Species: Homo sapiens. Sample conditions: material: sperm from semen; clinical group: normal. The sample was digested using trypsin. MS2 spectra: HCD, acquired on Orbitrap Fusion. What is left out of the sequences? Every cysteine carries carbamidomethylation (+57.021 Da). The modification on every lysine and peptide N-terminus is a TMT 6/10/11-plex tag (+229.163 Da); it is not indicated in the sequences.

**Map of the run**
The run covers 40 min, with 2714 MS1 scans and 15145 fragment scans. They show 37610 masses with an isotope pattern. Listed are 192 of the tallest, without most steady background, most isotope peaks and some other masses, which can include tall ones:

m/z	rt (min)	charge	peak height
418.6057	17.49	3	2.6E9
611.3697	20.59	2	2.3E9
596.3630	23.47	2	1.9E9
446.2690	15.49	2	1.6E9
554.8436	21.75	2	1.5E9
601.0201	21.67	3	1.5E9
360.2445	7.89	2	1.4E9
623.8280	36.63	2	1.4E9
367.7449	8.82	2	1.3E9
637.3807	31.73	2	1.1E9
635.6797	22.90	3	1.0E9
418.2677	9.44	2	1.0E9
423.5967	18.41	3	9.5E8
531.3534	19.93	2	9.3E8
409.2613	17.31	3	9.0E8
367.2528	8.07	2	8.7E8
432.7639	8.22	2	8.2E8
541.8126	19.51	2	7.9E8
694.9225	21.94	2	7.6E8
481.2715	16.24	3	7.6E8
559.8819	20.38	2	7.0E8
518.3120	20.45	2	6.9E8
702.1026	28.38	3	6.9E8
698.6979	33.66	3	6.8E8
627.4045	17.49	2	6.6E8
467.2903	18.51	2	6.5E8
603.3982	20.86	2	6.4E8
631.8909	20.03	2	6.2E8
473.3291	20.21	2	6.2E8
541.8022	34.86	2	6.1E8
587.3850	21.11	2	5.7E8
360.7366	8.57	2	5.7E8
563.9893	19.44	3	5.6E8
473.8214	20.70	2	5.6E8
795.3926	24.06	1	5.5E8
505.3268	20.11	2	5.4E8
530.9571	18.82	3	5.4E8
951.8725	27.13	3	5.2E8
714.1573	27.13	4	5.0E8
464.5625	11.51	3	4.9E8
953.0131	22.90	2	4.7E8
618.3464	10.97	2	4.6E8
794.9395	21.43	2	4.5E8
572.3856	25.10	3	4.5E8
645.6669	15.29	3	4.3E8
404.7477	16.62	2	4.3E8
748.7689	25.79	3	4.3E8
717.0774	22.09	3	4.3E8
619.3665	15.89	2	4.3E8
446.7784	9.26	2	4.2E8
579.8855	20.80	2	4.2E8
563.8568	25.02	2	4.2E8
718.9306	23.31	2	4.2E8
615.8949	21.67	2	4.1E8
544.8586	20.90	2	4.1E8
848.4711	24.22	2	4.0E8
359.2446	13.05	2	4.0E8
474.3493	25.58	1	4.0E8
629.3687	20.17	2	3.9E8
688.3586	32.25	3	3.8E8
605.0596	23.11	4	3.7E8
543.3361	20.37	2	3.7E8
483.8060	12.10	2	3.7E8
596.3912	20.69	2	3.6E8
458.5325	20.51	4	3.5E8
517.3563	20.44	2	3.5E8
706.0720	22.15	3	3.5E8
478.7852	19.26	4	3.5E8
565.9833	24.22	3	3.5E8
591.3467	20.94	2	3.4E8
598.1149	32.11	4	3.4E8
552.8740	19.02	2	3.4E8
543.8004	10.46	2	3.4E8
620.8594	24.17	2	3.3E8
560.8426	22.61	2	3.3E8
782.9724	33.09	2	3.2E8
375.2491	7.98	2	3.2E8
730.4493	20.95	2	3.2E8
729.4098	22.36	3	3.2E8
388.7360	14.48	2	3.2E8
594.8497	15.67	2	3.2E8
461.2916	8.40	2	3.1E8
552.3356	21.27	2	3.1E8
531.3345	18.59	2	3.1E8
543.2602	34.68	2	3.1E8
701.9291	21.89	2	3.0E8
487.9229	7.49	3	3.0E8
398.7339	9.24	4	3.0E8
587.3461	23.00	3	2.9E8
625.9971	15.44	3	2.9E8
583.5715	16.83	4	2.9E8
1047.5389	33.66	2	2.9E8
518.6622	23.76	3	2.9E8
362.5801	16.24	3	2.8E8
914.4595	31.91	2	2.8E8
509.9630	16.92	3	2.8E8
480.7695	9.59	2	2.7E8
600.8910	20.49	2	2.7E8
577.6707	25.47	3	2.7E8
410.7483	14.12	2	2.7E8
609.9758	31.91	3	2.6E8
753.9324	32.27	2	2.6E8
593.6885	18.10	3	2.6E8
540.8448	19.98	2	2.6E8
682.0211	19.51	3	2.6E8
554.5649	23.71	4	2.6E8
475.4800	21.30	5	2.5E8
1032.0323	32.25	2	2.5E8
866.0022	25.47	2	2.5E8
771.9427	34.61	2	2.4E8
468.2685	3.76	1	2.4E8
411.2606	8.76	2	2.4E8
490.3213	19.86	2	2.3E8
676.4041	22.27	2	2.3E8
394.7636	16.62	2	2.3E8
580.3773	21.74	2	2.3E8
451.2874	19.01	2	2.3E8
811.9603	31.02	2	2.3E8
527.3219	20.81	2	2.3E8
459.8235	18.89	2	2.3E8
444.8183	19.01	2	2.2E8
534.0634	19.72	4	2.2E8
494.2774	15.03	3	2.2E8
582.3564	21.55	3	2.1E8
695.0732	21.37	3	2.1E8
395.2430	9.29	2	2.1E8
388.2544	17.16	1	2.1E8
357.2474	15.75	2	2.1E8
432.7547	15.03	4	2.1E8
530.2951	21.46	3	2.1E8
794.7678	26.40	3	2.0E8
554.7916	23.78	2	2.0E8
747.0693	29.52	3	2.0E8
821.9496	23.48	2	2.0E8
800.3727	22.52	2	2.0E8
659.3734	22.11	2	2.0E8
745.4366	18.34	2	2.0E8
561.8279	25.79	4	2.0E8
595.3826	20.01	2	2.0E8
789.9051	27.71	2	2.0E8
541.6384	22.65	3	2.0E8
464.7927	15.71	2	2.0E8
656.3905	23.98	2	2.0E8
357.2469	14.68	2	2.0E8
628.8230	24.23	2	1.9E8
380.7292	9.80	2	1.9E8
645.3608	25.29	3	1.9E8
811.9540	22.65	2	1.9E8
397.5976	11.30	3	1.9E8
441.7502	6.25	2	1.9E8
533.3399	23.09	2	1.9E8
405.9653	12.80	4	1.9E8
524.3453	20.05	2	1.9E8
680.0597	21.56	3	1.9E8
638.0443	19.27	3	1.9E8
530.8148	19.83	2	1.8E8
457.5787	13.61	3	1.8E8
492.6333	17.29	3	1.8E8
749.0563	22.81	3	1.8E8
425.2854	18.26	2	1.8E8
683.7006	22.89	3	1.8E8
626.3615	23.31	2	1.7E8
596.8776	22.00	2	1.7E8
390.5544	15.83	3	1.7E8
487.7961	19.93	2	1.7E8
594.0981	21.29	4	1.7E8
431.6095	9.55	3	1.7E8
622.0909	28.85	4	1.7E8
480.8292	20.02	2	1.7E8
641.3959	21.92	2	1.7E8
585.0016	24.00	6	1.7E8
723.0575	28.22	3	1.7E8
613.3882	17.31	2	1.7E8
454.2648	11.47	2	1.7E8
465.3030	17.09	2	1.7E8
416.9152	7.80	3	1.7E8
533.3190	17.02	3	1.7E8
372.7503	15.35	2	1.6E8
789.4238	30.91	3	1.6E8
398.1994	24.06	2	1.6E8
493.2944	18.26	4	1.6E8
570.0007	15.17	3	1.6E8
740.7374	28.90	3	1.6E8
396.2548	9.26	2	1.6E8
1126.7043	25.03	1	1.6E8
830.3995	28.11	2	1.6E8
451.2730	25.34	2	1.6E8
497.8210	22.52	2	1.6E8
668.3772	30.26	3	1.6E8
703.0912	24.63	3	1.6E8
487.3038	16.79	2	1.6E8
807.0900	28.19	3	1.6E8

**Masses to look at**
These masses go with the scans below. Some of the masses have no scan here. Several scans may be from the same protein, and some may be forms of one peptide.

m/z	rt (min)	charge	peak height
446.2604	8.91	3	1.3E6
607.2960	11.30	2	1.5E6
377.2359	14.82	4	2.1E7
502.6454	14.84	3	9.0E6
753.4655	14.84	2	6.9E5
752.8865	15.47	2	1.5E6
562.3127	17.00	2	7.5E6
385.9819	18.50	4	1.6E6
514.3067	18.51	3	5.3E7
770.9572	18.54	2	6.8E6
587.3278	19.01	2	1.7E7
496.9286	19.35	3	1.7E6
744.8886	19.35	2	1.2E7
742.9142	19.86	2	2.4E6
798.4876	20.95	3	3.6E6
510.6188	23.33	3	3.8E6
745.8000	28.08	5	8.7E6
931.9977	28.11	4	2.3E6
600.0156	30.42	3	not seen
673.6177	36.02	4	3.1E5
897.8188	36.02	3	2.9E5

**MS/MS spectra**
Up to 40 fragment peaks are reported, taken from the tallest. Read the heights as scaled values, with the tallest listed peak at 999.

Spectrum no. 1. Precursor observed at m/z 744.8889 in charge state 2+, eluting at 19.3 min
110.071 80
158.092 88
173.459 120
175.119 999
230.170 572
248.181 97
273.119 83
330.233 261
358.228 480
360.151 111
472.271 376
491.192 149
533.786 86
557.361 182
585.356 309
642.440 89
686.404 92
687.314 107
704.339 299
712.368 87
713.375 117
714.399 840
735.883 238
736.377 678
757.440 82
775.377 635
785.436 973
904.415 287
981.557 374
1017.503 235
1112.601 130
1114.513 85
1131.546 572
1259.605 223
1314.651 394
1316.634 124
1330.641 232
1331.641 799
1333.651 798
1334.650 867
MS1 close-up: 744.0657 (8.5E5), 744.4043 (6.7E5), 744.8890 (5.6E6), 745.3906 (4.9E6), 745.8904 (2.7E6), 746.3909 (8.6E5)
Peak annotations:
y1-NH3: 158.092
y1: 175.119
tag ion: 230.170
y2-NH3: 273.119
a1: 330.233
b1: 358.228
y3-NH3: 360.151
b2: 472.271
y4-NH3: 491.192
a3: 557.361
b3: 585.356
a4: 686.404
y6-NH3: 687.314
y6: 704.339
b4: 714.399
prec-H2O++: 735.883
prec-NH3++: 736.377
a5: 757.440
y7: 775.377
b5: 785.436
y8: 904.415
b7: 981.557
y9: 1017.503
b8: 1112.601
y10-NH3: 1114.513
y10: 1131.546
b10: 1314.651
Call: QNLEAPVMSDR
Assignment confidence: 99%
Alternative assignments: none found
From: Probable inactive serine protease 37 (PRSS37, A4D1T9)

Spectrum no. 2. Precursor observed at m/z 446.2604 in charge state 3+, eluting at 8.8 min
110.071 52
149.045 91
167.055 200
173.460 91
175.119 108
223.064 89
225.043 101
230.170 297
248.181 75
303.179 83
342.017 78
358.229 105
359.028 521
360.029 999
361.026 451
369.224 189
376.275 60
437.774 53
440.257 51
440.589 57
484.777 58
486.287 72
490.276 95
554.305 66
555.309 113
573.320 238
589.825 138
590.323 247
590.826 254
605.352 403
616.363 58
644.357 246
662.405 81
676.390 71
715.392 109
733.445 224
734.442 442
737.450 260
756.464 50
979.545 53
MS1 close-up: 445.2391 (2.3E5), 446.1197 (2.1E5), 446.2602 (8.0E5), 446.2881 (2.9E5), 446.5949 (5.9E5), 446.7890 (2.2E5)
Peak annotations:
y1: 175.119
tag ion: 230.170
y5-NH3++: 303.179
b1: 358.229
y3: 369.224
prec-H2O+++: 440.257
prec-NH3+++: 440.589
b8++: 484.777
b3: 486.287
y10++: 490.276
b4-H2O: 555.309
b4: 573.320
y5-NH3: 605.352
a5: 616.363
b5: 644.357
y6-NH3: 676.390
b6: 715.392
y10: 979.545
Call: QAGSAAPRPPR
Assignment confidence: 99%
Alternative assignments: none found
From: Conserved oligomeric Golgi complex subunit 1 (COG1, Q8WTW3)

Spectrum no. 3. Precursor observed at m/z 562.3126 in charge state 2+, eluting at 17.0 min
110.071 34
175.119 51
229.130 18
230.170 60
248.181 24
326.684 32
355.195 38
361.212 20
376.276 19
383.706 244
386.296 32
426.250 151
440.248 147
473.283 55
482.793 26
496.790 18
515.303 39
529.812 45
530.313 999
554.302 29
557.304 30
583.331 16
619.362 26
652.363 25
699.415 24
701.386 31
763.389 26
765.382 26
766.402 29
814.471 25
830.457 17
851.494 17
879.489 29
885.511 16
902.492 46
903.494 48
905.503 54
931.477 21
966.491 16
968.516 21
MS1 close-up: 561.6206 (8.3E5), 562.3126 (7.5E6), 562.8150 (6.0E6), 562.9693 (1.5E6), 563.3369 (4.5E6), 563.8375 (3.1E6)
Peak annotations:
y1: 175.119
y2-NH3: 229.130
tag ion: 230.170
b1: 361.212
prec-CH4SO++: 530.313
y7-CH4SO: 699.415
b5-CH4SO: 701.386
b5: 765.382
b6-CH4SO: 814.471
b7-CH4SO: 885.511
b7-H2O: 931.477
Call: MVTM[Oxidation]GIAR
Assignment confidence: 80%
Alternative assignments: M[Oxidation]VTMGIAR (10%)
Same sequence; the site is what is uncertain.
From: Golgi-associated RAB2 interactor protein 4 (GARIN4, Q8IYT1)

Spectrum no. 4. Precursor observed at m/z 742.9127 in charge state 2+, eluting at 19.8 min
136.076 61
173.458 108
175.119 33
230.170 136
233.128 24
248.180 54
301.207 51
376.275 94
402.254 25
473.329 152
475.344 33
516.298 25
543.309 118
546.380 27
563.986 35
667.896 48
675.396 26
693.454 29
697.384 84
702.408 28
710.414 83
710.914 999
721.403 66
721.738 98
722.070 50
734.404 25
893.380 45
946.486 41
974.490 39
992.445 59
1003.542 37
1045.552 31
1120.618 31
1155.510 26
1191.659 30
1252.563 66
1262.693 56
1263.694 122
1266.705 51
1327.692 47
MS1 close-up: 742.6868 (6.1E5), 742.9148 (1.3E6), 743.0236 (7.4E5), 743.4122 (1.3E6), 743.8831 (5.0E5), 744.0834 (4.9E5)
Peak annotations:
tag ion: 230.170
b1: 301.207
y1: 376.275
b2: 402.254
y2: 475.344
b3: 516.298
y3: 546.380
y4: 693.454
prec-CH4SO++: 710.914
prec-NH3++: 734.404
b7-CH4SO: 946.486
b8-CH4SO: 1045.552
y8-CH4SO: 1120.618
Call: ATNM[Oxidation]EFAVK
Assignment confidence: 90%
Alternative assignments: none found
From: Ribosomal protein S6 kinase alpha-3 (RPS6KA3, P51812)

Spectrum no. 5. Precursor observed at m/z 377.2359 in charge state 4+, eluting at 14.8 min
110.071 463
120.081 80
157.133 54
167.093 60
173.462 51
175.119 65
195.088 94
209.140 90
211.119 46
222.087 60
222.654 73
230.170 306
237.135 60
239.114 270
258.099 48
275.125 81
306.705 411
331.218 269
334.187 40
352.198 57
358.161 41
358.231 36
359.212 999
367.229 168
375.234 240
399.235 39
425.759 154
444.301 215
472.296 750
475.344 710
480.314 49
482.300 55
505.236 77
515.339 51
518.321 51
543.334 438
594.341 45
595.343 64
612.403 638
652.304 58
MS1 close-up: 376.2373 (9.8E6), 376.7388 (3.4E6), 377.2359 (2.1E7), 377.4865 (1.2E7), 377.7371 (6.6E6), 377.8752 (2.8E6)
Peak annotations:
imm H: 110.071
int HV-CO: 209.140
int TH-CO: 211.119
tag ion: 230.170
int HV: 237.135
int TH: 239.114
int HH: 275.125
y3++: 306.705
a1: 331.218
int ITH-H2O: 334.187
int ITH: 352.198
b1: 359.212
y4++: 375.234
y5++: 425.759
a2: 444.301
b2: 472.296
y2: 475.344
y6++: 482.300
a3: 515.339
b3: 543.334
y3: 612.403
Call: EIAITHHVK
Assignment confidence: 99%
Alternative assignments: none found
From: Ribosomal protein S6 kinase alpha-3 (RPS6KA3, P51812)

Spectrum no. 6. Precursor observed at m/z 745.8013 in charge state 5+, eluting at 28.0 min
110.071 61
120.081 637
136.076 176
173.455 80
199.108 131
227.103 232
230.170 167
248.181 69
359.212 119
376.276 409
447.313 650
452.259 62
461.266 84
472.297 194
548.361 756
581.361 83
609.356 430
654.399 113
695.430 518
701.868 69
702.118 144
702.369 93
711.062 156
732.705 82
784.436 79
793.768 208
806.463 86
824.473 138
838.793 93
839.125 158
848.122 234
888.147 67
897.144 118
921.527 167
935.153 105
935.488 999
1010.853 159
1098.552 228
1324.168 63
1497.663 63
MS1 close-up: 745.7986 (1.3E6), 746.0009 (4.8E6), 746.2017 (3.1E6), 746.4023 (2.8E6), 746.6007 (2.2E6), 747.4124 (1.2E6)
Peak annotations:
imm H: 110.071
imm F: 120.081
imm Y: 136.076
int PE-CO: 199.108
int PE: 227.103
tag ion: 230.170
b1: 359.212
y1: 376.276
y2: 447.313
y6-H2O++: 452.259
y6++: 461.266
b2: 472.297
y3: 548.361
a3: 581.361
b3: 609.356
b7++: 654.399
y4: 695.430
b15+++: 711.062
b17+++: 793.768
y5-H2O: 806.463
y5: 824.473
b18+++: 848.122
b19+++: 897.144
y6: 921.527
b20+++: 935.488
b22+++: 1010.853
Call: EIHPPFKPATGRPEDTFYFDPEFTAK
Assignment confidence: 99%
Alternative assignments: none found
From: Ribosomal protein S6 kinase alpha-3 (RPS6KA3, P51812)

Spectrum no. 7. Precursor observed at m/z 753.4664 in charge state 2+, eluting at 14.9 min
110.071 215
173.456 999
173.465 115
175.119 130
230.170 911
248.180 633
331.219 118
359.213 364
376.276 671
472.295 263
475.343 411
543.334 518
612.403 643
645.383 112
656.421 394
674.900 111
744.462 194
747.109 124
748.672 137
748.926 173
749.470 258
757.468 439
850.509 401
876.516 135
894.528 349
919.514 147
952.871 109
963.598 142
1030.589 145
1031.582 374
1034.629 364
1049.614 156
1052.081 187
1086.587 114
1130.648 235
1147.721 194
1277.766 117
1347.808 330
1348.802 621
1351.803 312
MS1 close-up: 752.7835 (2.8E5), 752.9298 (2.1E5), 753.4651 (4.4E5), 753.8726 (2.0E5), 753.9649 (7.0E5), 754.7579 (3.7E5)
The same neutral mass as scan 5, in a different charge state and at about the same time. The peaks in common include scan 5's b1, b2, b3, y2 and y3.
Peak annotations:
imm H: 110.071
tag ion: 230.170
a1: 331.219
b1: 359.213
y1: 376.276
b2: 472.295
y2: 475.343
b3: 543.334
y3: 612.403
b4: 656.421
prec-H2O++: 744.462
y4: 749.470
b5: 757.468
y5: 850.509
b6-H2O: 876.516
b6: 894.528
y6: 963.598
b7: 1031.582
y7: 1034.629
b8: 1130.648
y8: 1147.721
Call: EIAITHHVK
Assignment confidence: 99%
Alternative assignments: none found
From: Ribosomal protein S6 kinase alpha-3 (RPS6KA3, P51812)

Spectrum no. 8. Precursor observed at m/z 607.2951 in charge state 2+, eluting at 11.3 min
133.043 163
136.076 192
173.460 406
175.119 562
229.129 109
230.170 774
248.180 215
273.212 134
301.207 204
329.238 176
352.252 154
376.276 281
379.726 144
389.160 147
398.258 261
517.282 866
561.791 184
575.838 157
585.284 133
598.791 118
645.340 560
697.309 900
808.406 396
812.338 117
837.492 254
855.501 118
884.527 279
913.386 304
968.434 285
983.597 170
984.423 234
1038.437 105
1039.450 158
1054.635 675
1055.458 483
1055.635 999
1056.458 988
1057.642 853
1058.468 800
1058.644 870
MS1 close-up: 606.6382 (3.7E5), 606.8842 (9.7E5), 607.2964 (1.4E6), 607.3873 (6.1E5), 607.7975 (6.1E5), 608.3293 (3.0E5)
Peak annotations:
imm C(cam): 133.043
imm Y: 136.076
y1: 175.119
y2-NH3: 229.129
tag ion: 230.170
a1: 273.212
b1: 301.207
y3-NH3: 389.160
b3: 517.282
b4: 645.340
y5: 697.309
b5: 808.406
y6: 812.338
y7: 913.386
b6: 968.434
Call: ATDQYCAR
Assignment confidence: 99%
Alternative assignments: none found
From: Conserved oligomeric Golgi complex subunit 1 (COG1, Q8WTW3)

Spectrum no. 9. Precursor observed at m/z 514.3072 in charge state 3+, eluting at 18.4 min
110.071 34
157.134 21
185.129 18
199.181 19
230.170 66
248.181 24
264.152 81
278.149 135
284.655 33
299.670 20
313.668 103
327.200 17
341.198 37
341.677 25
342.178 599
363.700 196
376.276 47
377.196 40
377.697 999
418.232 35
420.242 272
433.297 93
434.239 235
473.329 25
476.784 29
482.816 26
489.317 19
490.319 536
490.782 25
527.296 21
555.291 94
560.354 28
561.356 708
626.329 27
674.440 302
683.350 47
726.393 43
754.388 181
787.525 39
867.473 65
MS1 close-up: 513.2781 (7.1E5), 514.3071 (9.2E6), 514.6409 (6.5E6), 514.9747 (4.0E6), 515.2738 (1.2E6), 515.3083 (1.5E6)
Peak annotations:
imm H: 110.071
int AI-CO: 157.134
int AI: 185.129
tag ion: 230.170
b3++: 278.149
b4++: 313.668
b5++: 342.178
y1: 376.276
b6++: 377.697
b2: 418.232
y2: 433.297
b7++: 434.239
y3: 490.319
b8++: 490.782
a3: 527.296
b3: 555.291
y4: 561.356
b4: 626.329
y5: 674.440
b5: 683.350
a6: 726.393
b6: 754.388
y6: 787.525
b7: 867.473
Call: MGHAGAIIAGGK
Assignment confidence: 99%
Alternative assignments: none found
From: Succinate--CoA ligase [ADP/GDP-forming] subunit alpha, mitochondrial (SUCLG1, P53597)

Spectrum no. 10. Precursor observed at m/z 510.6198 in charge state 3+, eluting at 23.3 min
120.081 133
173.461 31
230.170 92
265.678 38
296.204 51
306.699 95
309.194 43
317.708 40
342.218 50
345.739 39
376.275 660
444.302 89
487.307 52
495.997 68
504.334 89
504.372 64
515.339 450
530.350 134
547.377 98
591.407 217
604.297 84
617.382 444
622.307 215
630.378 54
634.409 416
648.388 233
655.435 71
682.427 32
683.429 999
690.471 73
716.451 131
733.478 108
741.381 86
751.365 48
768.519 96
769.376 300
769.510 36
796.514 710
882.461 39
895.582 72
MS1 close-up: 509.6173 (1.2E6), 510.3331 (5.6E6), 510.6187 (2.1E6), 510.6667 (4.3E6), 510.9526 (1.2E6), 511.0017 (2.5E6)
Peak annotations:
imm F: 120.081
tag ion: 230.170
y1: 376.275
y2-NH3: 487.307
y2: 504.334
b4-H2O: 604.297
b4: 622.307
y4-H2O: 630.378
y4: 648.388
a5: 741.381
b5-H2O: 751.365
b5: 769.376
b6: 882.461
Call: MSSSFLGSQK
Assignment confidence: 99%
Alternative assignments: none found
From: Testis anion transporter 1 (SLC26A8, Q96RN1)

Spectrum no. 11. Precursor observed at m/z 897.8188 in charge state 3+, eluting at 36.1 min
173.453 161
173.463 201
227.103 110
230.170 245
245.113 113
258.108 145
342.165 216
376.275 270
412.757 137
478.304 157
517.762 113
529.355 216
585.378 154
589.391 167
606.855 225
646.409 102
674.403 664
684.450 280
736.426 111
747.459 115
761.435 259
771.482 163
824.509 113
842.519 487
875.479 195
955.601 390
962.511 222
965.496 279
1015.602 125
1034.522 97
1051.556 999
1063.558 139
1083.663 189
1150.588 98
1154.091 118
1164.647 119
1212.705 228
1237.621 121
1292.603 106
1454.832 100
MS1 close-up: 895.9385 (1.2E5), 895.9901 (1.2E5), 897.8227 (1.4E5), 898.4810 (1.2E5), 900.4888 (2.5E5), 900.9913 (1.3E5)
Peak annotations:
tag ion: 230.170
int QE: 258.108
y1: 376.275
b3: 585.378
y4: 674.403
b4: 684.450
y5: 761.435
b5: 771.482
b6-H2O: 824.509
b6: 842.519
y6: 875.479
b7: 955.601
y7: 962.511
y8: 1063.558
b8: 1083.663
y9: 1150.588
b9: 1212.705
y10: 1237.621
b11: 1454.832
Call: ELLVSALQELESSTSNSPSNK
Assignment confidence: 99%
Alternative assignments: none found
From: Conserved oligomeric Golgi complex subunit 1 (COG1, Q8WTW3)

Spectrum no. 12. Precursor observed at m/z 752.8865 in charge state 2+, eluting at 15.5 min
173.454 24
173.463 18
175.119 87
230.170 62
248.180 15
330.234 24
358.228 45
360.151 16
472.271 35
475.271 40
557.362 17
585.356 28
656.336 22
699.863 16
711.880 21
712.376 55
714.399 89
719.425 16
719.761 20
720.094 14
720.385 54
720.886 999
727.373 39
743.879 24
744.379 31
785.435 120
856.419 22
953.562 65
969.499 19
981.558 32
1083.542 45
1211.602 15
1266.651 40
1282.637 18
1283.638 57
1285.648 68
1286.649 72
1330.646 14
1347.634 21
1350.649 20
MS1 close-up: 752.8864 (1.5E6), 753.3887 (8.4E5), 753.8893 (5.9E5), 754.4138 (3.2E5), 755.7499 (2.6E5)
Relative to scan 1, the neutral mass is about 16.00 Da heavier. Recurring here: scan 1's b1, b2, b3, b4, b5, b7 and y1. Moved by the same mass: scan 1's b10 to 1330.646.
Peak annotations:
y1: 175.119
tag ion: 230.170
a1: 330.234
b1: 358.228
y3-NH3: 360.151
b2: 472.271
a3: 557.362
b3: 585.356
y6-CH4SO: 656.336
b4: 714.399
prec-CH4SO++: 720.886
y7-CH4SO: 727.373
prec-H2O++: 743.879
prec-NH3++: 744.379
b5: 785.435
y8-CH4SO: 856.419
a7: 953.562
y9-CH4SO: 969.499
b7: 981.558
y10-CH4SO: 1083.542
b10-CH4SO: 1266.651
b10: 1330.646
Call: QNLEAPVM[Oxidation]SDR
Assignment confidence: 99%
Alternative assignments: none found
From: Probable inactive serine protease 37 (PRSS37, A4D1T9)

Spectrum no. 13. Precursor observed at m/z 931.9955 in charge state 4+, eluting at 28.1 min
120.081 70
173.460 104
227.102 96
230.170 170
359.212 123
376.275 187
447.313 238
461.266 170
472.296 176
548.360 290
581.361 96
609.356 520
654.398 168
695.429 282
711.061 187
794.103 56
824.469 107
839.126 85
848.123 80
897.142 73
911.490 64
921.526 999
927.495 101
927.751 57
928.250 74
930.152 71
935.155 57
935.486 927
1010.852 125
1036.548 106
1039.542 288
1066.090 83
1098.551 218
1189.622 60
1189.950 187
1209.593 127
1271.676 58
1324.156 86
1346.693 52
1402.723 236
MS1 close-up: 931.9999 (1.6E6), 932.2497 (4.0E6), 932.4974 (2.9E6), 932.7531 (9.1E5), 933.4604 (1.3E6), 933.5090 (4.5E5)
The same neutral mass as scan 6, at another charge and at about the same time. Shared peaks include scan 6's b22+++, y1, y2, y3, y4, y5, y6 and y6++.
Peak annotations:
imm F: 120.081
int PE: 227.102
tag ion: 230.170
b1: 359.212
y1: 376.275
y2: 447.313
y6++: 461.266
b2: 472.296
y3: 548.360
a3: 581.361
b3: 609.356
b7++: 654.398
y4: 695.429
b15+++: 711.061
y5: 824.469
b18+++: 848.123
b19+++: 897.142
y6: 921.526
prec-H2O++++: 927.495
prec-H2O++++ isotope: 927.751
b20+++: 935.486
b22+++: 1010.852
y7: 1036.548
y23+++: 1039.542
b15++: 1066.090
y19++: 1209.593
b18++: 1271.676
y9: 1346.693
b20++: 1402.723
Call: EIHPPFKPATGRPEDTFYFDPEFTAK
Assignment confidence: 99%
Alternative assignments: none found
From: Ribosomal protein S6 kinase alpha-3 (RPS6KA3, P51812)

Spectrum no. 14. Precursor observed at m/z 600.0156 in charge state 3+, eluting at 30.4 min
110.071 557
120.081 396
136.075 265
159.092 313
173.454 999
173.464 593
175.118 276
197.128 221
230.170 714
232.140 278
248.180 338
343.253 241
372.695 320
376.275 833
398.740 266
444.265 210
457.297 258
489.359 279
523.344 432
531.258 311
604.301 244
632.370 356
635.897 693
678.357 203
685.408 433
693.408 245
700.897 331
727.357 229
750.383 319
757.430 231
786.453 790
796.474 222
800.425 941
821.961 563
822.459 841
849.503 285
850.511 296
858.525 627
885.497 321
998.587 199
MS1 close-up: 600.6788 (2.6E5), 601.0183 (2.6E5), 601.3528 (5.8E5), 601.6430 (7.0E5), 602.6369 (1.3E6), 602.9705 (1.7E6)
Peak annotations: -
Call: unassigned

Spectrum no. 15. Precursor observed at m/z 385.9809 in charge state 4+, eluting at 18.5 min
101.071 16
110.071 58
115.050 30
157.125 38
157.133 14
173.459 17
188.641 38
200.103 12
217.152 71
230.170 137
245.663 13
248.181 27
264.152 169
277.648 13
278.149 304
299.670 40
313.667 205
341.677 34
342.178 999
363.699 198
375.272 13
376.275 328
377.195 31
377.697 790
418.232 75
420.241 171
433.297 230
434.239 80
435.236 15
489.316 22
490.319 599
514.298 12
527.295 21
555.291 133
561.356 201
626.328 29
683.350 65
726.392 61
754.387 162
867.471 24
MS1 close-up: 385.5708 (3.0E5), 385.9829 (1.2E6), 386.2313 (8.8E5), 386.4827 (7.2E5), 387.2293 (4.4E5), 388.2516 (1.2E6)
The same neutral mass as scan 9, in a different charge state and at about the same time. Recurring here: scan 9's b6, b6++, b7, b7++, y1, y2, y3 and y4.
Peak annotations:
imm H: 110.071
int GG: 115.050
y1++: 188.641
int AGA: 200.103
y2++: 217.152
tag ion: 230.170
y3++: 245.663
b3++: 278.149
b4++: 313.667
b5++: 342.178
y1: 376.275
b6++: 377.697
b2: 418.232
y2: 433.297
b7++: 434.239
y3: 490.319
a3: 527.295
b3: 555.291
y4: 561.356
b4: 626.328
b5: 683.350
a6: 726.392
b6: 754.387
b7: 867.471
Call: MGHAGAIIAGGK
Assignment confidence: 99%
Alternative assignments: none found
From: Succinate--CoA ligase [ADP/GDP-forming] subunit alpha, mitochondrial (SUCLG1, P53597)

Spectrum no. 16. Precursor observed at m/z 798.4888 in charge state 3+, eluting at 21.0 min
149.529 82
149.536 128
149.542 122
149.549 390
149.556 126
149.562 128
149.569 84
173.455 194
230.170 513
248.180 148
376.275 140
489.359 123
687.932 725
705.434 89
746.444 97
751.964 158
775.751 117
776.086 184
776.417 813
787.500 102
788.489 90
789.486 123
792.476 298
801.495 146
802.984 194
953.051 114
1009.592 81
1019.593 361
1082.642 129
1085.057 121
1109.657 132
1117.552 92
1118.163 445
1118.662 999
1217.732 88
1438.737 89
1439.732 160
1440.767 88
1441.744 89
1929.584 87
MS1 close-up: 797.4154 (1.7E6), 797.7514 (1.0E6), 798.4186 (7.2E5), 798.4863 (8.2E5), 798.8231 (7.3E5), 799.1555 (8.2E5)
Peak annotations:
tag ion: 230.170
y1: 376.275
y2: 489.359
b6++: 687.932
y4: 705.434
b7++: 751.964
b3: 789.486
b8++: 801.495
y10++: 802.984
b11++: 953.051
b12++: 1009.592
y7: 1019.593
Call: SKDKLDQVSSEIK
Assignment confidence: 98%
Alternative assignments: none found
From: Very-long-chain 3-oxoacyl-CoA reductase (HSD17B12, Q53GQ0)

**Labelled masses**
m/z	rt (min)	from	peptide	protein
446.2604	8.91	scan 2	QAGSAAPRPPR	COG1
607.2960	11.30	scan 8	ATDQYCAR	COG1
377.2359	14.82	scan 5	EIAITHHVK	RPS6KA3
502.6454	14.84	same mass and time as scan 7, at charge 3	EIAITHHVK	RPS6KA3
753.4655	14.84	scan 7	EIAITHHVK	RPS6KA3
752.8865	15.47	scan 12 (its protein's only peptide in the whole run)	QNLEAPVM[Oxidation]SDR	PRSS37 (rests on one peptide)
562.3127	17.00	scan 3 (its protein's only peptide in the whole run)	MVTM[Oxidation]GIAR (site uncertain)	GARIN4 (rests on one peptide)
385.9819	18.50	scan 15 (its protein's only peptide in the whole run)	MGHAGAIIAGGK	SUCLG1 (rests on one peptide)
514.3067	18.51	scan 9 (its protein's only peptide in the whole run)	MGHAGAIIAGGK	SUCLG1 (rests on one peptide)
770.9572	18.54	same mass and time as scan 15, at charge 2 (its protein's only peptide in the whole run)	MGHAGAIIAGGK	SUCLG1 (rests on one peptide)
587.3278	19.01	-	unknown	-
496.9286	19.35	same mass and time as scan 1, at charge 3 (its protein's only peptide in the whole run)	QNLEAPVMSDR	PRSS37 (rests on one peptide)
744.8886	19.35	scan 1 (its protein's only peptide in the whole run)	QNLEAPVMSDR	PRSS37 (rests on one peptide)
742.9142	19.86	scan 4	ATNM[Oxidation]EFAVK	RPS6KA3
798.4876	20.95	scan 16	SKDKLDQVSSEIK	HSD17B12
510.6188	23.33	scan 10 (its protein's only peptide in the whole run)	MSSSFLGSQK	SLC26A8 (rests on one peptide)
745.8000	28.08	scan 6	EIHPPFKPATGRPEDTFYFDPEFTAK	RPS6KA3
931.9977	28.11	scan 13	EIHPPFKPATGRPEDTFYFDPEFTAK	RPS6KA3
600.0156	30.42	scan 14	unknown	-
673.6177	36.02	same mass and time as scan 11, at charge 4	ELLVSALQELESSTSNSPSNK	COG1
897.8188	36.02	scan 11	ELLVSALQELESSTSNSPSNK	COG1

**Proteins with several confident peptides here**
- Scans 2, 8 and 11: 3 peptides of Conserved oligomeric Golgi complex subunit 1 (COG1, Q8WTW3). These scans cover residues 82-89, 92-102 and 443-463 of its 980 residues.
- Scans 4, 5, 6, 7 and 13: 3 peptides of Ribosomal protein S6 kinase alpha-3 (RPS6KA3, P51812). These scans cover residues 49-57, 339-364 and 443-451 of its 740 residues.